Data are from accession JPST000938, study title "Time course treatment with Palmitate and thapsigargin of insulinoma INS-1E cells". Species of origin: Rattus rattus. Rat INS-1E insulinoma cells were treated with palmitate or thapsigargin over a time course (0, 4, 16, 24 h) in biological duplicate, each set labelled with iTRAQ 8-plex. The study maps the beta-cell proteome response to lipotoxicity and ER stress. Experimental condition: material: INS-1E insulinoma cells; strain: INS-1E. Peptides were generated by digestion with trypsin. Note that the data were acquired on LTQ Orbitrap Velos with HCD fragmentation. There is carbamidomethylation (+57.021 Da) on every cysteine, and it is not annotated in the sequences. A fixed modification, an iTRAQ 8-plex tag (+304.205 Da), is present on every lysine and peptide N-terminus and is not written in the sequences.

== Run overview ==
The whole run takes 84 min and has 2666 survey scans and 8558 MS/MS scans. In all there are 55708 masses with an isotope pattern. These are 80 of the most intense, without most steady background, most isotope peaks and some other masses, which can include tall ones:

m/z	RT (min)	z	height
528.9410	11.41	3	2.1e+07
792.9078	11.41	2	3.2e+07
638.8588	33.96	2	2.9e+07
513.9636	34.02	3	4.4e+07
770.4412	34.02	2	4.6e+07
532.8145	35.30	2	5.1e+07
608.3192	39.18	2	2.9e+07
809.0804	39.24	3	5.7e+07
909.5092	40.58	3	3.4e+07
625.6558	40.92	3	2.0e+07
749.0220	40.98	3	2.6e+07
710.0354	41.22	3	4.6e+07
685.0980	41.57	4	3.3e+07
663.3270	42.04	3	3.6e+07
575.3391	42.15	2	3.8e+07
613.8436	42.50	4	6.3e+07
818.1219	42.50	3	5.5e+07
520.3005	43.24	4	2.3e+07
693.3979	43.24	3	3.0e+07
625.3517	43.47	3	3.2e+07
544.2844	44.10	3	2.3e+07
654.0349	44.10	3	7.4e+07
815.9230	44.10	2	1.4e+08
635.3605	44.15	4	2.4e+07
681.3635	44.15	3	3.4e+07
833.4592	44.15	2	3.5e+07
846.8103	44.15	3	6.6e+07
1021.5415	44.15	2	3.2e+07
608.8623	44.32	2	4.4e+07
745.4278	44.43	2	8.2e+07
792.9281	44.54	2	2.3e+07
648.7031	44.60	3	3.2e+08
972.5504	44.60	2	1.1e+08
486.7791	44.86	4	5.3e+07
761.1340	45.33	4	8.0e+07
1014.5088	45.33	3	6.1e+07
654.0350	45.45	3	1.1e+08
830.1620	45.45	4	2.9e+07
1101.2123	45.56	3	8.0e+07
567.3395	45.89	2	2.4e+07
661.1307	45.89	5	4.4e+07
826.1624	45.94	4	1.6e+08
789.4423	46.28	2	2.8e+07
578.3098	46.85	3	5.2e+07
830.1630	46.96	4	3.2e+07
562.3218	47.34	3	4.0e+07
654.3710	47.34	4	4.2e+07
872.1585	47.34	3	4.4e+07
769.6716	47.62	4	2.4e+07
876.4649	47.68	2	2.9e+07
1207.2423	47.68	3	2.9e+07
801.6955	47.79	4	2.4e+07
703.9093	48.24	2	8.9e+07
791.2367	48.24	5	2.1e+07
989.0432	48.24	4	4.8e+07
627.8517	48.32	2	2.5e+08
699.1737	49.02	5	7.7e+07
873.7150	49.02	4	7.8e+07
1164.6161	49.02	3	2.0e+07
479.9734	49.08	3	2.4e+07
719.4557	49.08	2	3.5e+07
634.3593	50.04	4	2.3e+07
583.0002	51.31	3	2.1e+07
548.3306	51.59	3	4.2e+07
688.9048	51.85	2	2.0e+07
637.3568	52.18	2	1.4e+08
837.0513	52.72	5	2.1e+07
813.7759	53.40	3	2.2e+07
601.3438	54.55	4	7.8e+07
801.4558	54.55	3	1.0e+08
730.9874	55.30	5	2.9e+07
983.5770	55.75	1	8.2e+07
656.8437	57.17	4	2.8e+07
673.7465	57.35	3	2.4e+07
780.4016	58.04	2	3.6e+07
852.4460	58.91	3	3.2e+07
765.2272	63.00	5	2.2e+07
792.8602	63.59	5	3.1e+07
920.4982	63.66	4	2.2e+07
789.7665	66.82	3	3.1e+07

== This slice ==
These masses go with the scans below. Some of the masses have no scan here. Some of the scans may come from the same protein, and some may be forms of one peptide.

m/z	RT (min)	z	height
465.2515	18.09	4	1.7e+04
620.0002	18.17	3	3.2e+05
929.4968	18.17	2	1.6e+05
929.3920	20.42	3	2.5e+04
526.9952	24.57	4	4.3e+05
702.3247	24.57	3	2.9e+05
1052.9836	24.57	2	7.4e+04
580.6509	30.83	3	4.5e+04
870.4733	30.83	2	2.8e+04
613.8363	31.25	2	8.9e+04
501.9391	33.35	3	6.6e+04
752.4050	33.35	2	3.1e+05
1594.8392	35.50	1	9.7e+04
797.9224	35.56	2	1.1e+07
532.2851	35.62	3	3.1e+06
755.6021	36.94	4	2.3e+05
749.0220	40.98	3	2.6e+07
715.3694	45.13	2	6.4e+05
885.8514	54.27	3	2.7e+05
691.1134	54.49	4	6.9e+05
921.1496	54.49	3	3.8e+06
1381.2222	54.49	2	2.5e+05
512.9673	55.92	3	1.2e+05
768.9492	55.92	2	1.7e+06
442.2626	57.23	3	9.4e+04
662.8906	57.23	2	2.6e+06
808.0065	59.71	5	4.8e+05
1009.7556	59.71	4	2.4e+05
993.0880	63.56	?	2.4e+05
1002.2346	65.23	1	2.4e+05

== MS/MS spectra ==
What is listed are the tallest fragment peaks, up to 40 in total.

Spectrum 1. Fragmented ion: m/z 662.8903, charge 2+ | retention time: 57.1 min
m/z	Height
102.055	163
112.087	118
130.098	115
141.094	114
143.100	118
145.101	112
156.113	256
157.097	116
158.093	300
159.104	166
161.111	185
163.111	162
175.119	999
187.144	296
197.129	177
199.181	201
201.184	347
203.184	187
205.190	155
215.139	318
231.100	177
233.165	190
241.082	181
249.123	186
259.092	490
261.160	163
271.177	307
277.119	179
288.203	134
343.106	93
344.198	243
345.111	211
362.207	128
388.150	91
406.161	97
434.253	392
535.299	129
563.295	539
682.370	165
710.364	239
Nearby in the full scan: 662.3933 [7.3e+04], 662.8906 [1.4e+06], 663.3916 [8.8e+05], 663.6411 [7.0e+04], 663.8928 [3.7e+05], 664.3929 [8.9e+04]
Possible sequences: {"EEFLTLIR": "99%"}
From: GTP cyclohydrolase 1 (Gch1, P22288, Rattus norvegicus)
Peak assignments: 102.055 = imm E | 112.087 = imm R-NH3 | 158.093 = y1-NH3 | 175.119 = y1 | 271.177 = y2-NH3 | 288.203 = y2 | 344.198 = internal-FLT-H2O | 362.207 = internal-FLT | 434.253 = b1 | 535.299 = a2 | 563.295 = b2 | 682.370 = a3 | 710.364 = b3

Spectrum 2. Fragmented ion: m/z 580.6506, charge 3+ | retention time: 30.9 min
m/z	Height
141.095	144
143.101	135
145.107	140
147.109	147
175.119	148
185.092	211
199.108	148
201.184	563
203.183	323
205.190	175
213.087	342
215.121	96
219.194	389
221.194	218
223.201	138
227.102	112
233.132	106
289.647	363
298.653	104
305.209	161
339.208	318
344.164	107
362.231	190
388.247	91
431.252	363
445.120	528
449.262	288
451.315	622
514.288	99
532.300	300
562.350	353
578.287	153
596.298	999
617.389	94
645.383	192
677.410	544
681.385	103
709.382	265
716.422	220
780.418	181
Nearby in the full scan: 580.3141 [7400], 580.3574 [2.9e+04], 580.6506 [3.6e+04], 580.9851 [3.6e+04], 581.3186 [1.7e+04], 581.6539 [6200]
Possible sequences: {"GSM[Oxidation]IAAPDPEK": "99%"}
From: Alpha-mannosidase 2C1 (Man2c1, P21139, Rattus norvegicus)
Peak assignments: 185.092 = internal-PD-CO | 199.108 = internal-PE-CO | 213.087 = internal-PD | 227.102 = internal-PE | 305.209 = whole tag | 339.208 = y3++ | 362.231 = b1 | 431.252 = b2-H2O | 449.262 = b2 | 451.315 = y1 | 532.300 = b3-CH4SO | 562.350 = y2-H2O | 578.287 = b3-H2O | 596.298 = b3 | 645.383 = b4-CH4SO | 677.410 = y3 | 681.385 = a4 | 709.382 = b4 | 716.422 = b5-CH4SO | 780.418 = b5

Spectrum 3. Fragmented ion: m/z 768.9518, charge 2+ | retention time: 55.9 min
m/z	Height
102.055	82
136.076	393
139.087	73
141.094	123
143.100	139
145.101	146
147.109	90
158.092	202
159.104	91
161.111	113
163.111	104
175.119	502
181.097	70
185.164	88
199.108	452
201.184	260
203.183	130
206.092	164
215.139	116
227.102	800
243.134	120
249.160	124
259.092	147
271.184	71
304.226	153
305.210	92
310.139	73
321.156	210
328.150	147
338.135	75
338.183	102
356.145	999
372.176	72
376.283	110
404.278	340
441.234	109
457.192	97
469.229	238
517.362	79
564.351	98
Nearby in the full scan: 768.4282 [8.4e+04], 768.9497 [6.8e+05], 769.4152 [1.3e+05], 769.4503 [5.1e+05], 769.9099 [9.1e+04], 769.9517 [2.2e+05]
Possible sequences: {"VLTPEELLYR": "99%"}
From: Small G protein signaling modulator 3 (Sgsm3, Q6P6R7, Rattus norvegicus)
Peak assignments: 102.055 = imm E | 136.076 = imm Y | 158.092 = y1-NH3 | 175.119 = y1 | 305.210 = whole tag | 310.139 = internal-TPE-H2O | 321.156 = y2-NH3 | 328.150 = internal-TPE | 338.135 = internal-PEE-H2O | 338.183 = y2 | 356.145 = internal-PEE | 372.176 = internal-EEL | 376.283 = a1 | 404.278 = b1 | 441.234 = internal-LTPE | 457.192 = internal-TPEE | 469.229 = internal-PEEL | 517.362 = b2 | 564.351 = y4

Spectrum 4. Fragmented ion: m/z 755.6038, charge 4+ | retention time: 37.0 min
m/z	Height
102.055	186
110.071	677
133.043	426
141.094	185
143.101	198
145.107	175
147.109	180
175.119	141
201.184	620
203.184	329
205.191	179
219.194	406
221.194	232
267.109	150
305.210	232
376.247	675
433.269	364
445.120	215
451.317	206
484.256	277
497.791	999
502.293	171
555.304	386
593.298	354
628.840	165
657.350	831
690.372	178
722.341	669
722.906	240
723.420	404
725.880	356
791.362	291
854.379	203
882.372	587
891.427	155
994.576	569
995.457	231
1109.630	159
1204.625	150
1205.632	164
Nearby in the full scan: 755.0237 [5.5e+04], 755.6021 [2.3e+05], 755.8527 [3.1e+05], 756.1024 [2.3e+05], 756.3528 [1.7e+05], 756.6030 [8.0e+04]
Possible sequences: {"AGCECLNESDEHGFDNCLRK": "99%"}
From: Thioredoxin-like protein 1 (Txnl1, Q920J4, Rattus norvegicus)
Peak assignments: 102.055 = imm E | 110.071 = imm H | 133.043 = imm C(cam) | 267.109 = internal-EH | 305.210 = whole tag | 376.247 = b1 | 433.269 = b2 | 451.317 = y1 | 484.256 = y9+++ | 497.791 = y5++ | 555.304 = y6++ | 593.298 = b3 | 628.840 = y7++ | 657.350 = y8++ | 722.341 = b4 | 725.880 = y9++ | 854.379 = a5 | 882.372 = b5 | 891.427 = y12++ | 994.576 = y5 | 995.457 = b6

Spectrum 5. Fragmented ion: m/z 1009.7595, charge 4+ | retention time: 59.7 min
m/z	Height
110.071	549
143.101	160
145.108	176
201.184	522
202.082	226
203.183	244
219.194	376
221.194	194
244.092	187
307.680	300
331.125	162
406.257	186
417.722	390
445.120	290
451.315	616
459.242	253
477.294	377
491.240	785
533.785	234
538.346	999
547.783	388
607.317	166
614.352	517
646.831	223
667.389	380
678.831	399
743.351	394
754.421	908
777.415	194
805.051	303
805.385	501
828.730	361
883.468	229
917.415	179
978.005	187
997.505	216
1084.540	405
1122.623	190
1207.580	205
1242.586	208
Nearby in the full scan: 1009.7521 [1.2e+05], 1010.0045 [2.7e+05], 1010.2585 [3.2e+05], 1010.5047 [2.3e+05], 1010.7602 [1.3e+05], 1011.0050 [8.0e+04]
Possible sequences: {"TAHYGM[Oxidation]LFDEYQGLSHLEALEILSNESESK": "99%"}
From: Family with sequence similarity 114, member A1 (Fam114a1, A0A8I5ZXD6, Rattus norvegicus)
Peak assignments: 110.071 = imm H | 202.082 = internal-SN | 244.092 = internal-NE | 307.680 = b3++ | 331.125 = internal-SNE | 406.257 = b1 | 417.722 = b5++ | 451.315 = y1 | 477.294 = b2 | 491.240 = b6++ | 538.346 = y2 | 547.783 = b7++ | 614.352 = b3 | 667.389 = y3 | 678.831 = b9++ | 743.351 = b10++ | 754.421 = y4 | 777.415 = b4 | 805.051 = b18+++ | 805.385 = b18+++ M+1 | 828.730 = b19+++ | 883.468 = y5 | 917.415 = b13++ | 997.505 = y6 | 1084.540 = y7 | 1242.586 = b19++

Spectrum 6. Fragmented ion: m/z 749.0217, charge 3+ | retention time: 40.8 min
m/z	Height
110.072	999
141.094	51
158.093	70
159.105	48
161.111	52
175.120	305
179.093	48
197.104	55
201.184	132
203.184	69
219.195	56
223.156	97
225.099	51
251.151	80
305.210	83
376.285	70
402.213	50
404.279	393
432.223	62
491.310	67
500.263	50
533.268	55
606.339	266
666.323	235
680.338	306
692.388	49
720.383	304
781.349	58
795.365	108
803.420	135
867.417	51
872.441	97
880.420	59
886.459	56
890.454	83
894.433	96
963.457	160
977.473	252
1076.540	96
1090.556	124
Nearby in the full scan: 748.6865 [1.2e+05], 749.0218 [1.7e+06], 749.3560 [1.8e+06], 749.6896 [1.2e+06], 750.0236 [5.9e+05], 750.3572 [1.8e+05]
Possible sequences: {"VSDNM[Oxidation]SHLM[Oxidation]VDFTQER": "99%"}
From: Fibronectin type III and SPRY domain-containing protein 1 (Fsd1, A0A9K3Y875, Rattus norvegicus)
Peak assignments: 110.072 = imm H | 158.093 = y1-NH3 | 175.120 = y1 | 197.104 = internal-SH-CO | 223.156 = internal-HL-CO | 225.099 = internal-SH | 251.151 = internal-HL | 305.210 = whole tag | 376.285 = a1 | 404.279 = b1 | 432.223 = y3 | 491.310 = b2 | 533.268 = y4 | 606.339 = b3 | 680.338 = y5 | 692.388 = a4 | 720.383 = b4 | 795.365 = y6 | 803.420 = b5-CH4SO | 867.417 = b5 | 890.454 = b6-CH4SO | 894.433 = y7 | 977.473 = y8-CH4SO | 1090.556 = y9-CH4SO

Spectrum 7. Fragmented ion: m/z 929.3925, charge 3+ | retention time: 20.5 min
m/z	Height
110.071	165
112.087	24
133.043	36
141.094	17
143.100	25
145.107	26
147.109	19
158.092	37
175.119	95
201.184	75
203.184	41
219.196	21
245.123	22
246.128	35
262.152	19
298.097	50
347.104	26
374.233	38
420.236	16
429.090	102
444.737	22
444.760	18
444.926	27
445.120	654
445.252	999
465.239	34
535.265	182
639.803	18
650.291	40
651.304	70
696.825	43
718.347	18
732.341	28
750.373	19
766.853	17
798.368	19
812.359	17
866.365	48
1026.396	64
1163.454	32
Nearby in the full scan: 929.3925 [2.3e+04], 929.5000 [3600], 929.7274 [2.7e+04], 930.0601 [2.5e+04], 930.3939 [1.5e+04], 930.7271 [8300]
Possible sequences: {"CGEVRNEENACHCSEDCLSR": "99%"}
From: Autotaxin (Enpp2, Q64610, Rattus norvegicus)
Peak assignments: 110.071 = imm H | 112.087 = imm R-NH3 | 133.043 = imm C(cam) | 158.092 = y1-NH3 | 175.119 = y1 | 245.123 = y2-NH3 | 262.152 = y2 | 444.737 = b5-H2O++ | 465.239 = b1 | 535.265 = y4 | 639.803 = b8++ | 650.291 = y5 | 651.304 = b3 | 696.825 = b9++ | 732.341 = b10++ | 750.373 = b4 | 812.359 = b11++ | 866.365 = y7 | 1026.396 = y8 | 1163.454 = y9

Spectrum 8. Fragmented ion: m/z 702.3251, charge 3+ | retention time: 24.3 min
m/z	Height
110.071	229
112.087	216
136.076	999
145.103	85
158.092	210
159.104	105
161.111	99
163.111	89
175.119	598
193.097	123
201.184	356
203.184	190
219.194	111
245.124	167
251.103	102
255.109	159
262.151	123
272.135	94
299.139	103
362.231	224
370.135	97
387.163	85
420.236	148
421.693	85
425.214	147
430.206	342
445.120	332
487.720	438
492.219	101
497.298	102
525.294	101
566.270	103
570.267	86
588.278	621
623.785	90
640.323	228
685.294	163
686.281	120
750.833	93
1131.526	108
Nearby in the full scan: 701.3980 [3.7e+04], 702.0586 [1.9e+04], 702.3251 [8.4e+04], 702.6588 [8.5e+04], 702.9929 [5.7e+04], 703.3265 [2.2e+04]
Possible sequences: {"GYDRGYDDRDYYSR": "99%"}
From: Transformer-2 protein homolog beta (Tra2b, P62997, Rattus norvegicus)
Peak assignments: 112.087 = imm R-NH3 | 136.076 = imm Y | 158.092 = y1-NH3 | 175.119 = y1 | 245.124 = y2-NH3 | 251.103 = internal-YS | 262.151 = y2 | 272.135 = internal-DR | 362.231 = b1 | 387.163 = internal-DDR | 421.693 = y6-NH3++ | 425.214 = y3 | 430.206 = y6++ | 487.720 = y7++ | 492.219 = internal-YDRG | 497.298 = a2 | 525.294 = b2 | 566.270 = b7++ | 570.267 = y4-H2O | 588.278 = y4 | 623.785 = b8++ | 640.323 = b3 | 685.294 = y5-H2O | 686.281 = y5-NH3 | 750.833 = b10-NH3++ | 1131.526 = b7

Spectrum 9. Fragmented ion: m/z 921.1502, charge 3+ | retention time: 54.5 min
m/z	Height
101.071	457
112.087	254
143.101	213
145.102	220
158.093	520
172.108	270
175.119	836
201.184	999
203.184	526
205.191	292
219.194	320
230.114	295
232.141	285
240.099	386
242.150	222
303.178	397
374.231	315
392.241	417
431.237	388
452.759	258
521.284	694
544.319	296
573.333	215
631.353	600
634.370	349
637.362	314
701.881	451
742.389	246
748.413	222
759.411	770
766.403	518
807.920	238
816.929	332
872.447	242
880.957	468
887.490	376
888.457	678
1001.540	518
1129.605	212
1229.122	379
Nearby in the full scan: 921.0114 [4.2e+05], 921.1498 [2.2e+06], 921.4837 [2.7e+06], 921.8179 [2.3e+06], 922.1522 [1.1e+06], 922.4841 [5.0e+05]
Possible sequences: {"SELNRLQQEETQLEQSIQAGR": "99%"}
From: Epidermal growth factor receptor substrate 15-like 1 (Eps15l1, A0A8I6A726, Rattus norvegicus)
Peak assignments: 101.071 = imm Q | 112.087 = imm R-NH3 | 158.093 = y1-NH3 | 175.119 = y1 | 230.114 = internal-TQ | 232.141 = y2 | 242.150 = internal-LQ | 303.178 = y3 | 392.241 = b1 | 431.237 = y4 | 452.759 = b5++ | 521.284 = b2 | 544.319 = y5 | 573.333 = b7++ | 631.353 = y6 | 634.370 = b3 | 637.362 = b8++ | 701.881 = b9++ | 742.389 = y7-NH3 | 748.413 = b4 | 759.411 = y7 | 766.403 = b10++ | 807.920 = b11-H2O++ | 816.929 = b11++ | 872.447 = b12-NH3++ | 880.957 = b12++ | 887.490 = b5-NH3 | 888.457 = y8 | 1001.540 = y9 | 1129.605 = y10

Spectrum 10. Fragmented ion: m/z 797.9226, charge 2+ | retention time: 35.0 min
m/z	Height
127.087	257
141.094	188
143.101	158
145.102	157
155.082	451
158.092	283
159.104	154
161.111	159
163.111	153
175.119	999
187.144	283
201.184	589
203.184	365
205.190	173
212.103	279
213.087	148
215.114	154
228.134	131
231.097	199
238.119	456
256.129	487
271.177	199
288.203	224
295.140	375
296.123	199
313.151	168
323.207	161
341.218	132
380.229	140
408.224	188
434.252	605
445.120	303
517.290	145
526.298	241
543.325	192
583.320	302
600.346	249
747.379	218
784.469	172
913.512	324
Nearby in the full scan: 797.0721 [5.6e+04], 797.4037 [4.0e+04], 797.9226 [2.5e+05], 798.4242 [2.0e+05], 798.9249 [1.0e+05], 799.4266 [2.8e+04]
Possible sequences: {"EM[Oxidation]TEALGPGTIR": "99%"}
From: Major vault protein (Mvp, Q62667, Rattus norvegicus)
Peak assignments: 158.092 = y1-NH3 | 175.119 = y1 | 212.103 = internal-GPG | 238.119 = internal-PGT-H2O | 256.129 = internal-PGT | 271.177 = y2-NH3 | 288.203 = y2 | 313.151 = internal-GPGT | 434.252 = b1 | 517.290 = b2-CH4SO | 526.298 = y5-NH3 | 543.325 = y5 | 583.320 = y6-NH3 | 600.346 = y6 | 747.379 = b4-CH4SO | 784.469 = y8 | 913.512 = y9

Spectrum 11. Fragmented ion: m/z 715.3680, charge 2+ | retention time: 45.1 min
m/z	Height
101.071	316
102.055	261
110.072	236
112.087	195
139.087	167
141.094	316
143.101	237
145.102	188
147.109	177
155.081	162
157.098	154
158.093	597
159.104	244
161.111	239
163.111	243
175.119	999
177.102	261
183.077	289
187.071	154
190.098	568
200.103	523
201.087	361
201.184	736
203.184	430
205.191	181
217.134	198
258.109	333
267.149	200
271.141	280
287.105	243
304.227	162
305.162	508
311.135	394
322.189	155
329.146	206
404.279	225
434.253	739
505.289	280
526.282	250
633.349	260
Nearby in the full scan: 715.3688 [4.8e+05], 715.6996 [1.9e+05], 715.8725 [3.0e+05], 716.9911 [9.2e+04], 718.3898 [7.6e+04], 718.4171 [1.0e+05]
Possible sequences: {"EAQAAEGFFR": "99%"}
From: Chromobox protein homolog 7 (Cbx7, P60889, Rattus norvegicus)
Peak assignments: 101.071 = imm Q | 102.055 = imm E | 112.087 = imm R-NH3 | 158.093 = y1-NH3 | 175.119 = y1 | 258.109 = internal-AEG | 271.141 = internal-AQA | 305.162 = y2-NH3 | 322.189 = y2 | 329.146 = internal-AAEG | 434.253 = b1 | 505.289 = b2 | 526.282 = y4 | 633.349 = b3

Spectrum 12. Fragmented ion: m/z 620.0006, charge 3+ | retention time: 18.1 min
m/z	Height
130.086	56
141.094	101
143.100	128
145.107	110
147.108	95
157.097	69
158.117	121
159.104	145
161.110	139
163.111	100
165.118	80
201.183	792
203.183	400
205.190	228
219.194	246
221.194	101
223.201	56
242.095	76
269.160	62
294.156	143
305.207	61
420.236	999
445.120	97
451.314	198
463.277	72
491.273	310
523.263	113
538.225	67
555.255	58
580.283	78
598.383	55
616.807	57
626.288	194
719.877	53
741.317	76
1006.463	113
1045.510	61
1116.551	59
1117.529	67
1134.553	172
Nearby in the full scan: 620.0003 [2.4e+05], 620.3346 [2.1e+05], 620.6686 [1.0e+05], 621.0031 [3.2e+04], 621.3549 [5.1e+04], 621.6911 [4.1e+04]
Possible sequences: {"DAPGREDNTFK": "99%"}
From: Myelin basic protein (Mbp, A0A8L2QCS8, Rattus norvegicus)
Peak assignments: 305.207 = whole tag | 420.236 = b1 | 451.314 = y1 | 463.277 = a2 | 491.273 = b2 | 523.263 = b7++ | 555.255 = internal-PGRED | 580.283 = b8++ | 598.383 = y2 | 719.877 = y10++ | 1045.510 = b7

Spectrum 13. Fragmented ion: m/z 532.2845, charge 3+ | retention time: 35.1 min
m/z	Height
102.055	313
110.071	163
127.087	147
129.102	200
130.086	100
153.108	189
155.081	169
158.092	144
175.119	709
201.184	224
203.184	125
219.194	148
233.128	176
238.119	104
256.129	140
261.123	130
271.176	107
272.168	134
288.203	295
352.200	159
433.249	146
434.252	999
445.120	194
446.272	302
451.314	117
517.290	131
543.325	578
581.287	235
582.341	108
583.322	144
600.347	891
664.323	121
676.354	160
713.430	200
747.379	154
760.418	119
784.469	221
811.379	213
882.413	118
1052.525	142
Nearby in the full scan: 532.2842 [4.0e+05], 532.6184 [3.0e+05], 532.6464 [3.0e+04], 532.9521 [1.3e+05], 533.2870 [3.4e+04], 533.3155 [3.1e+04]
Same neutral mass as scan 10, at another charge and at about the same time. Recurring here: that scan's b1, y1, y2, y5, y6 and y8.
Possible sequences: {"EM[Oxidation]TEALGPGTIR": "99%"}
From: Major vault protein (Mvp, Q62667, Rattus norvegicus)
Peak assignments: 102.055 = imm E | 127.087 = internal-GP-CO | 155.081 = internal-GP | 158.092 = y1-NH3 | 175.119 = y1 | 238.119 = internal-PGT-H2O | 256.129 = internal-PGT | 271.176 = y2-NH3 | 272.168 = y5++ | 288.203 = y2 | 434.252 = b1 | 446.272 = y4 | 517.290 = b2-CH4SO | 543.325 = y5 | 581.287 = b2 | 582.341 = y6-H2O | 583.322 = y6-NH3 | 600.347 = y6 | 664.323 = b3-H2O | 713.430 = y7 | 747.379 = b4-CH4SO | 784.469 = y8 | 811.379 = b4 | 882.413 = b5 | 1052.525 = b7

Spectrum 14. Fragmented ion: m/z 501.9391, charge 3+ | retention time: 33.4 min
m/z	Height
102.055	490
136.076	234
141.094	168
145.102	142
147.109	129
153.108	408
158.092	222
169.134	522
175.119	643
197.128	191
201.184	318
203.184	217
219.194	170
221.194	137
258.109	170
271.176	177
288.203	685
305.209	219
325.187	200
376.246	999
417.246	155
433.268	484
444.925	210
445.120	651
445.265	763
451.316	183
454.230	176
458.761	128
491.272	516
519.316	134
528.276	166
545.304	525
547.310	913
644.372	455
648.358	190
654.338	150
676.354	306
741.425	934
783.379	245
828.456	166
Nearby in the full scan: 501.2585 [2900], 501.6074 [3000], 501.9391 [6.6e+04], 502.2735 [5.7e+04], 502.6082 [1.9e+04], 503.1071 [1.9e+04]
Possible sequences: {"AGNESPVQELR": "99%"}
From: WD repeat-containing protein 44 (Wdr44, Q9R037, Rattus norvegicus)
Peak assignments: 102.055 = imm E | 158.092 = y1-NH3 | 169.134 = internal-PV-CO | 175.119 = y1 | 197.128 = internal-PV | 258.109 = internal-QE | 271.176 = y2-NH3 | 288.203 = y2 | 305.209 = whole tag | 325.187 = internal-PVQ | 376.246 = b1 | 417.246 = y3 | 433.268 = b2 | 454.230 = internal-PVQE | 519.316 = a3 | 528.276 = y4-NH3 | 545.304 = y4 | 547.310 = b3 | 644.372 = y5 | 648.358 = a4 | 676.354 = b4 | 741.425 = y6 | 828.456 = y7

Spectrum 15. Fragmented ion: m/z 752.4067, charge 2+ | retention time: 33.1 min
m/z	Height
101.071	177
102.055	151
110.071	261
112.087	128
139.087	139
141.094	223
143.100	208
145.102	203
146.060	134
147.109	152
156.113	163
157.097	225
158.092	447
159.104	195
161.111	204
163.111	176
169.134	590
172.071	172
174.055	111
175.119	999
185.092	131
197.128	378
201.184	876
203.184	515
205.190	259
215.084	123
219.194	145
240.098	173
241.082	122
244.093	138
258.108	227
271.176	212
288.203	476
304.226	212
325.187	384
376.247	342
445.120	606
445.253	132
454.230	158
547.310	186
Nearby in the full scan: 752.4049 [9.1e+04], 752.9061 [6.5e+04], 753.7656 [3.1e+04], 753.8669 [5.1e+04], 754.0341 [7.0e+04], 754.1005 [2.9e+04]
The same neutral mass as scan 14, at another charge and at about the same time. The peaks in common include that scan's b1, b3, y1 and y2.
Possible sequences: {"AGNESPVQELR": "90%"}
From: WD repeat-containing protein 44 (Wdr44, Q9R037, Rattus norvegicus)
Peak assignments: 101.071 = imm Q | 102.055 = imm E | 112.087 = imm R-NH3 | 158.092 = y1-NH3 | 175.119 = y1 | 271.176 = y2-NH3 | 288.203 = y2 | 325.187 = internal-PVQ | 376.247 = b1 | 454.230 = internal-PVQE | 547.310 = b3

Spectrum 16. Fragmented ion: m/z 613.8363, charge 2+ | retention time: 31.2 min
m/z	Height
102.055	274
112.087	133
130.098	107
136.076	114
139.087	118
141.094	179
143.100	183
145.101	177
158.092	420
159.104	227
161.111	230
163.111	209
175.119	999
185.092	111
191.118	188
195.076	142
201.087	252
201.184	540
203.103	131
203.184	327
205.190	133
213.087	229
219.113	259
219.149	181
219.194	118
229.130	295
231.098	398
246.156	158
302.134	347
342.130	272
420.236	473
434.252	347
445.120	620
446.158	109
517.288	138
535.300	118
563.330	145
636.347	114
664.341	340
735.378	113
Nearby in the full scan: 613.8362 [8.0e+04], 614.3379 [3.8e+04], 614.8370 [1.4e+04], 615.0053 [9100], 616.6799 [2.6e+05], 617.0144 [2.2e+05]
Possible sequences: {"ETEAFVAR": "99%"}
From: Peroxisomal ATPase PEX1 (Pex1, D3ZZB2, Rattus norvegicus)
Peak assignments: 102.055 = imm E | 112.087 = imm R-NH3 | 158.092 = y1-NH3 | 175.119 = y1 | 229.130 = y2-NH3 | 246.156 = y2 | 302.134 = internal-TEA | 434.252 = b1 | 517.288 = b2-H2O | 535.300 = b2 | 563.330 = y5 | 636.347 = a3 | 664.341 = b3 | 735.378 = b4

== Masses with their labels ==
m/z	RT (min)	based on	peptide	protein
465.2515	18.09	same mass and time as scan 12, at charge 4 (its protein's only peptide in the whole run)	DAPGREDNTFK	Mbp (rests on one peptide)
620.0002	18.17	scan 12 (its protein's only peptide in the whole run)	DAPGREDNTFK	Mbp (rests on one peptide)
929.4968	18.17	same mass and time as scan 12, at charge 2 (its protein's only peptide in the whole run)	DAPGREDNTFK	Mbp (rests on one peptide)
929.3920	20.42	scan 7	CGEVRNEENACHCSEDCLSR	Enpp2
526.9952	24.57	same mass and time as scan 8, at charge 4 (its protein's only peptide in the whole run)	GYDRGYDDRDYYSR	Tra2b (rests on one peptide)
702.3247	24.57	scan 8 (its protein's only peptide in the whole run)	GYDRGYDDRDYYSR	Tra2b (rests on one peptide)
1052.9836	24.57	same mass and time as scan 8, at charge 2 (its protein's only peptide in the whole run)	GYDRGYDDRDYYSR	Tra2b (rests on one peptide)
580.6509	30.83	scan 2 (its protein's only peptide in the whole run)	GSM[Oxidation]IAAPDPEK	Man2c1 (rests on one peptide)
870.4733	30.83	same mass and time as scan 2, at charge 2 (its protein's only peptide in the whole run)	GSM[Oxidation]IAAPDPEK	Man2c1 (rests on one peptide)
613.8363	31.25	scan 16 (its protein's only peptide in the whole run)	ETEAFVAR	Pex1 (rests on one peptide)
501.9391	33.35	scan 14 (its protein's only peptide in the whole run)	AGNESPVQELR	Wdr44 (rests on one peptide)
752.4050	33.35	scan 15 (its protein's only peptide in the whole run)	AGNESPVQELR	Wdr44 (rests on one peptide)
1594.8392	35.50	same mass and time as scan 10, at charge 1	EM[Oxidation]TEALGPGTIR	Mvp
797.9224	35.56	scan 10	EM[Oxidation]TEALGPGTIR	Mvp
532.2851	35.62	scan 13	EM[Oxidation]TEALGPGTIR	Mvp
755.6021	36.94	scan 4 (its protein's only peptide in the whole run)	AGCECLNESDEHGFDNCLRK	Txnl1 (rests on one peptide)
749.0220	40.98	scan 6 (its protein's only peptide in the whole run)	VSDNM[Oxidation]SHLM[Oxidation]VDFTQER	Fsd1 (rests on one peptide)
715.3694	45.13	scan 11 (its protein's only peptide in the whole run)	EAQAAEGFFR	Cbx7 (rests on one peptide)
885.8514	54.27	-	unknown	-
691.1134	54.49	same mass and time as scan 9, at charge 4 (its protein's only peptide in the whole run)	SELNRLQQEETQLEQSIQAGR	Eps15l1 (rests on one peptide)
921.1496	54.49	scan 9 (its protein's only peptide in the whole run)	SELNRLQQEETQLEQSIQAGR	Eps15l1 (rests on one peptide)
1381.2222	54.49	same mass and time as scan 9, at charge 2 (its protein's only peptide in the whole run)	SELNRLQQEETQLEQSIQAGR	Eps15l1 (rests on one peptide)
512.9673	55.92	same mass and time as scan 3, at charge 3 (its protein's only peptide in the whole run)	VLTPEELLYR	Sgsm3 (rests on one peptide)
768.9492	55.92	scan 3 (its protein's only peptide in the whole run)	VLTPEELLYR	Sgsm3 (rests on one peptide)
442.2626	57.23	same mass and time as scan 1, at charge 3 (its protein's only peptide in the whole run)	EEFLTLIR	Gch1 (rests on one peptide)
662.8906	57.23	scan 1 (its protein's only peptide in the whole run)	EEFLTLIR	Gch1 (rests on one peptide)
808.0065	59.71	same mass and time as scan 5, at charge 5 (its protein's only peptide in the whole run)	TAHYGM[Oxidation]LFDEYQGLSHLEALEILSNESESK	Fam114a1 (rests on one peptide)
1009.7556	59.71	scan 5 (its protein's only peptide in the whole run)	TAHYGM[Oxidation]LFDEYQGLSHLEALEILSNESESK	Fam114a1 (rests on one peptide)
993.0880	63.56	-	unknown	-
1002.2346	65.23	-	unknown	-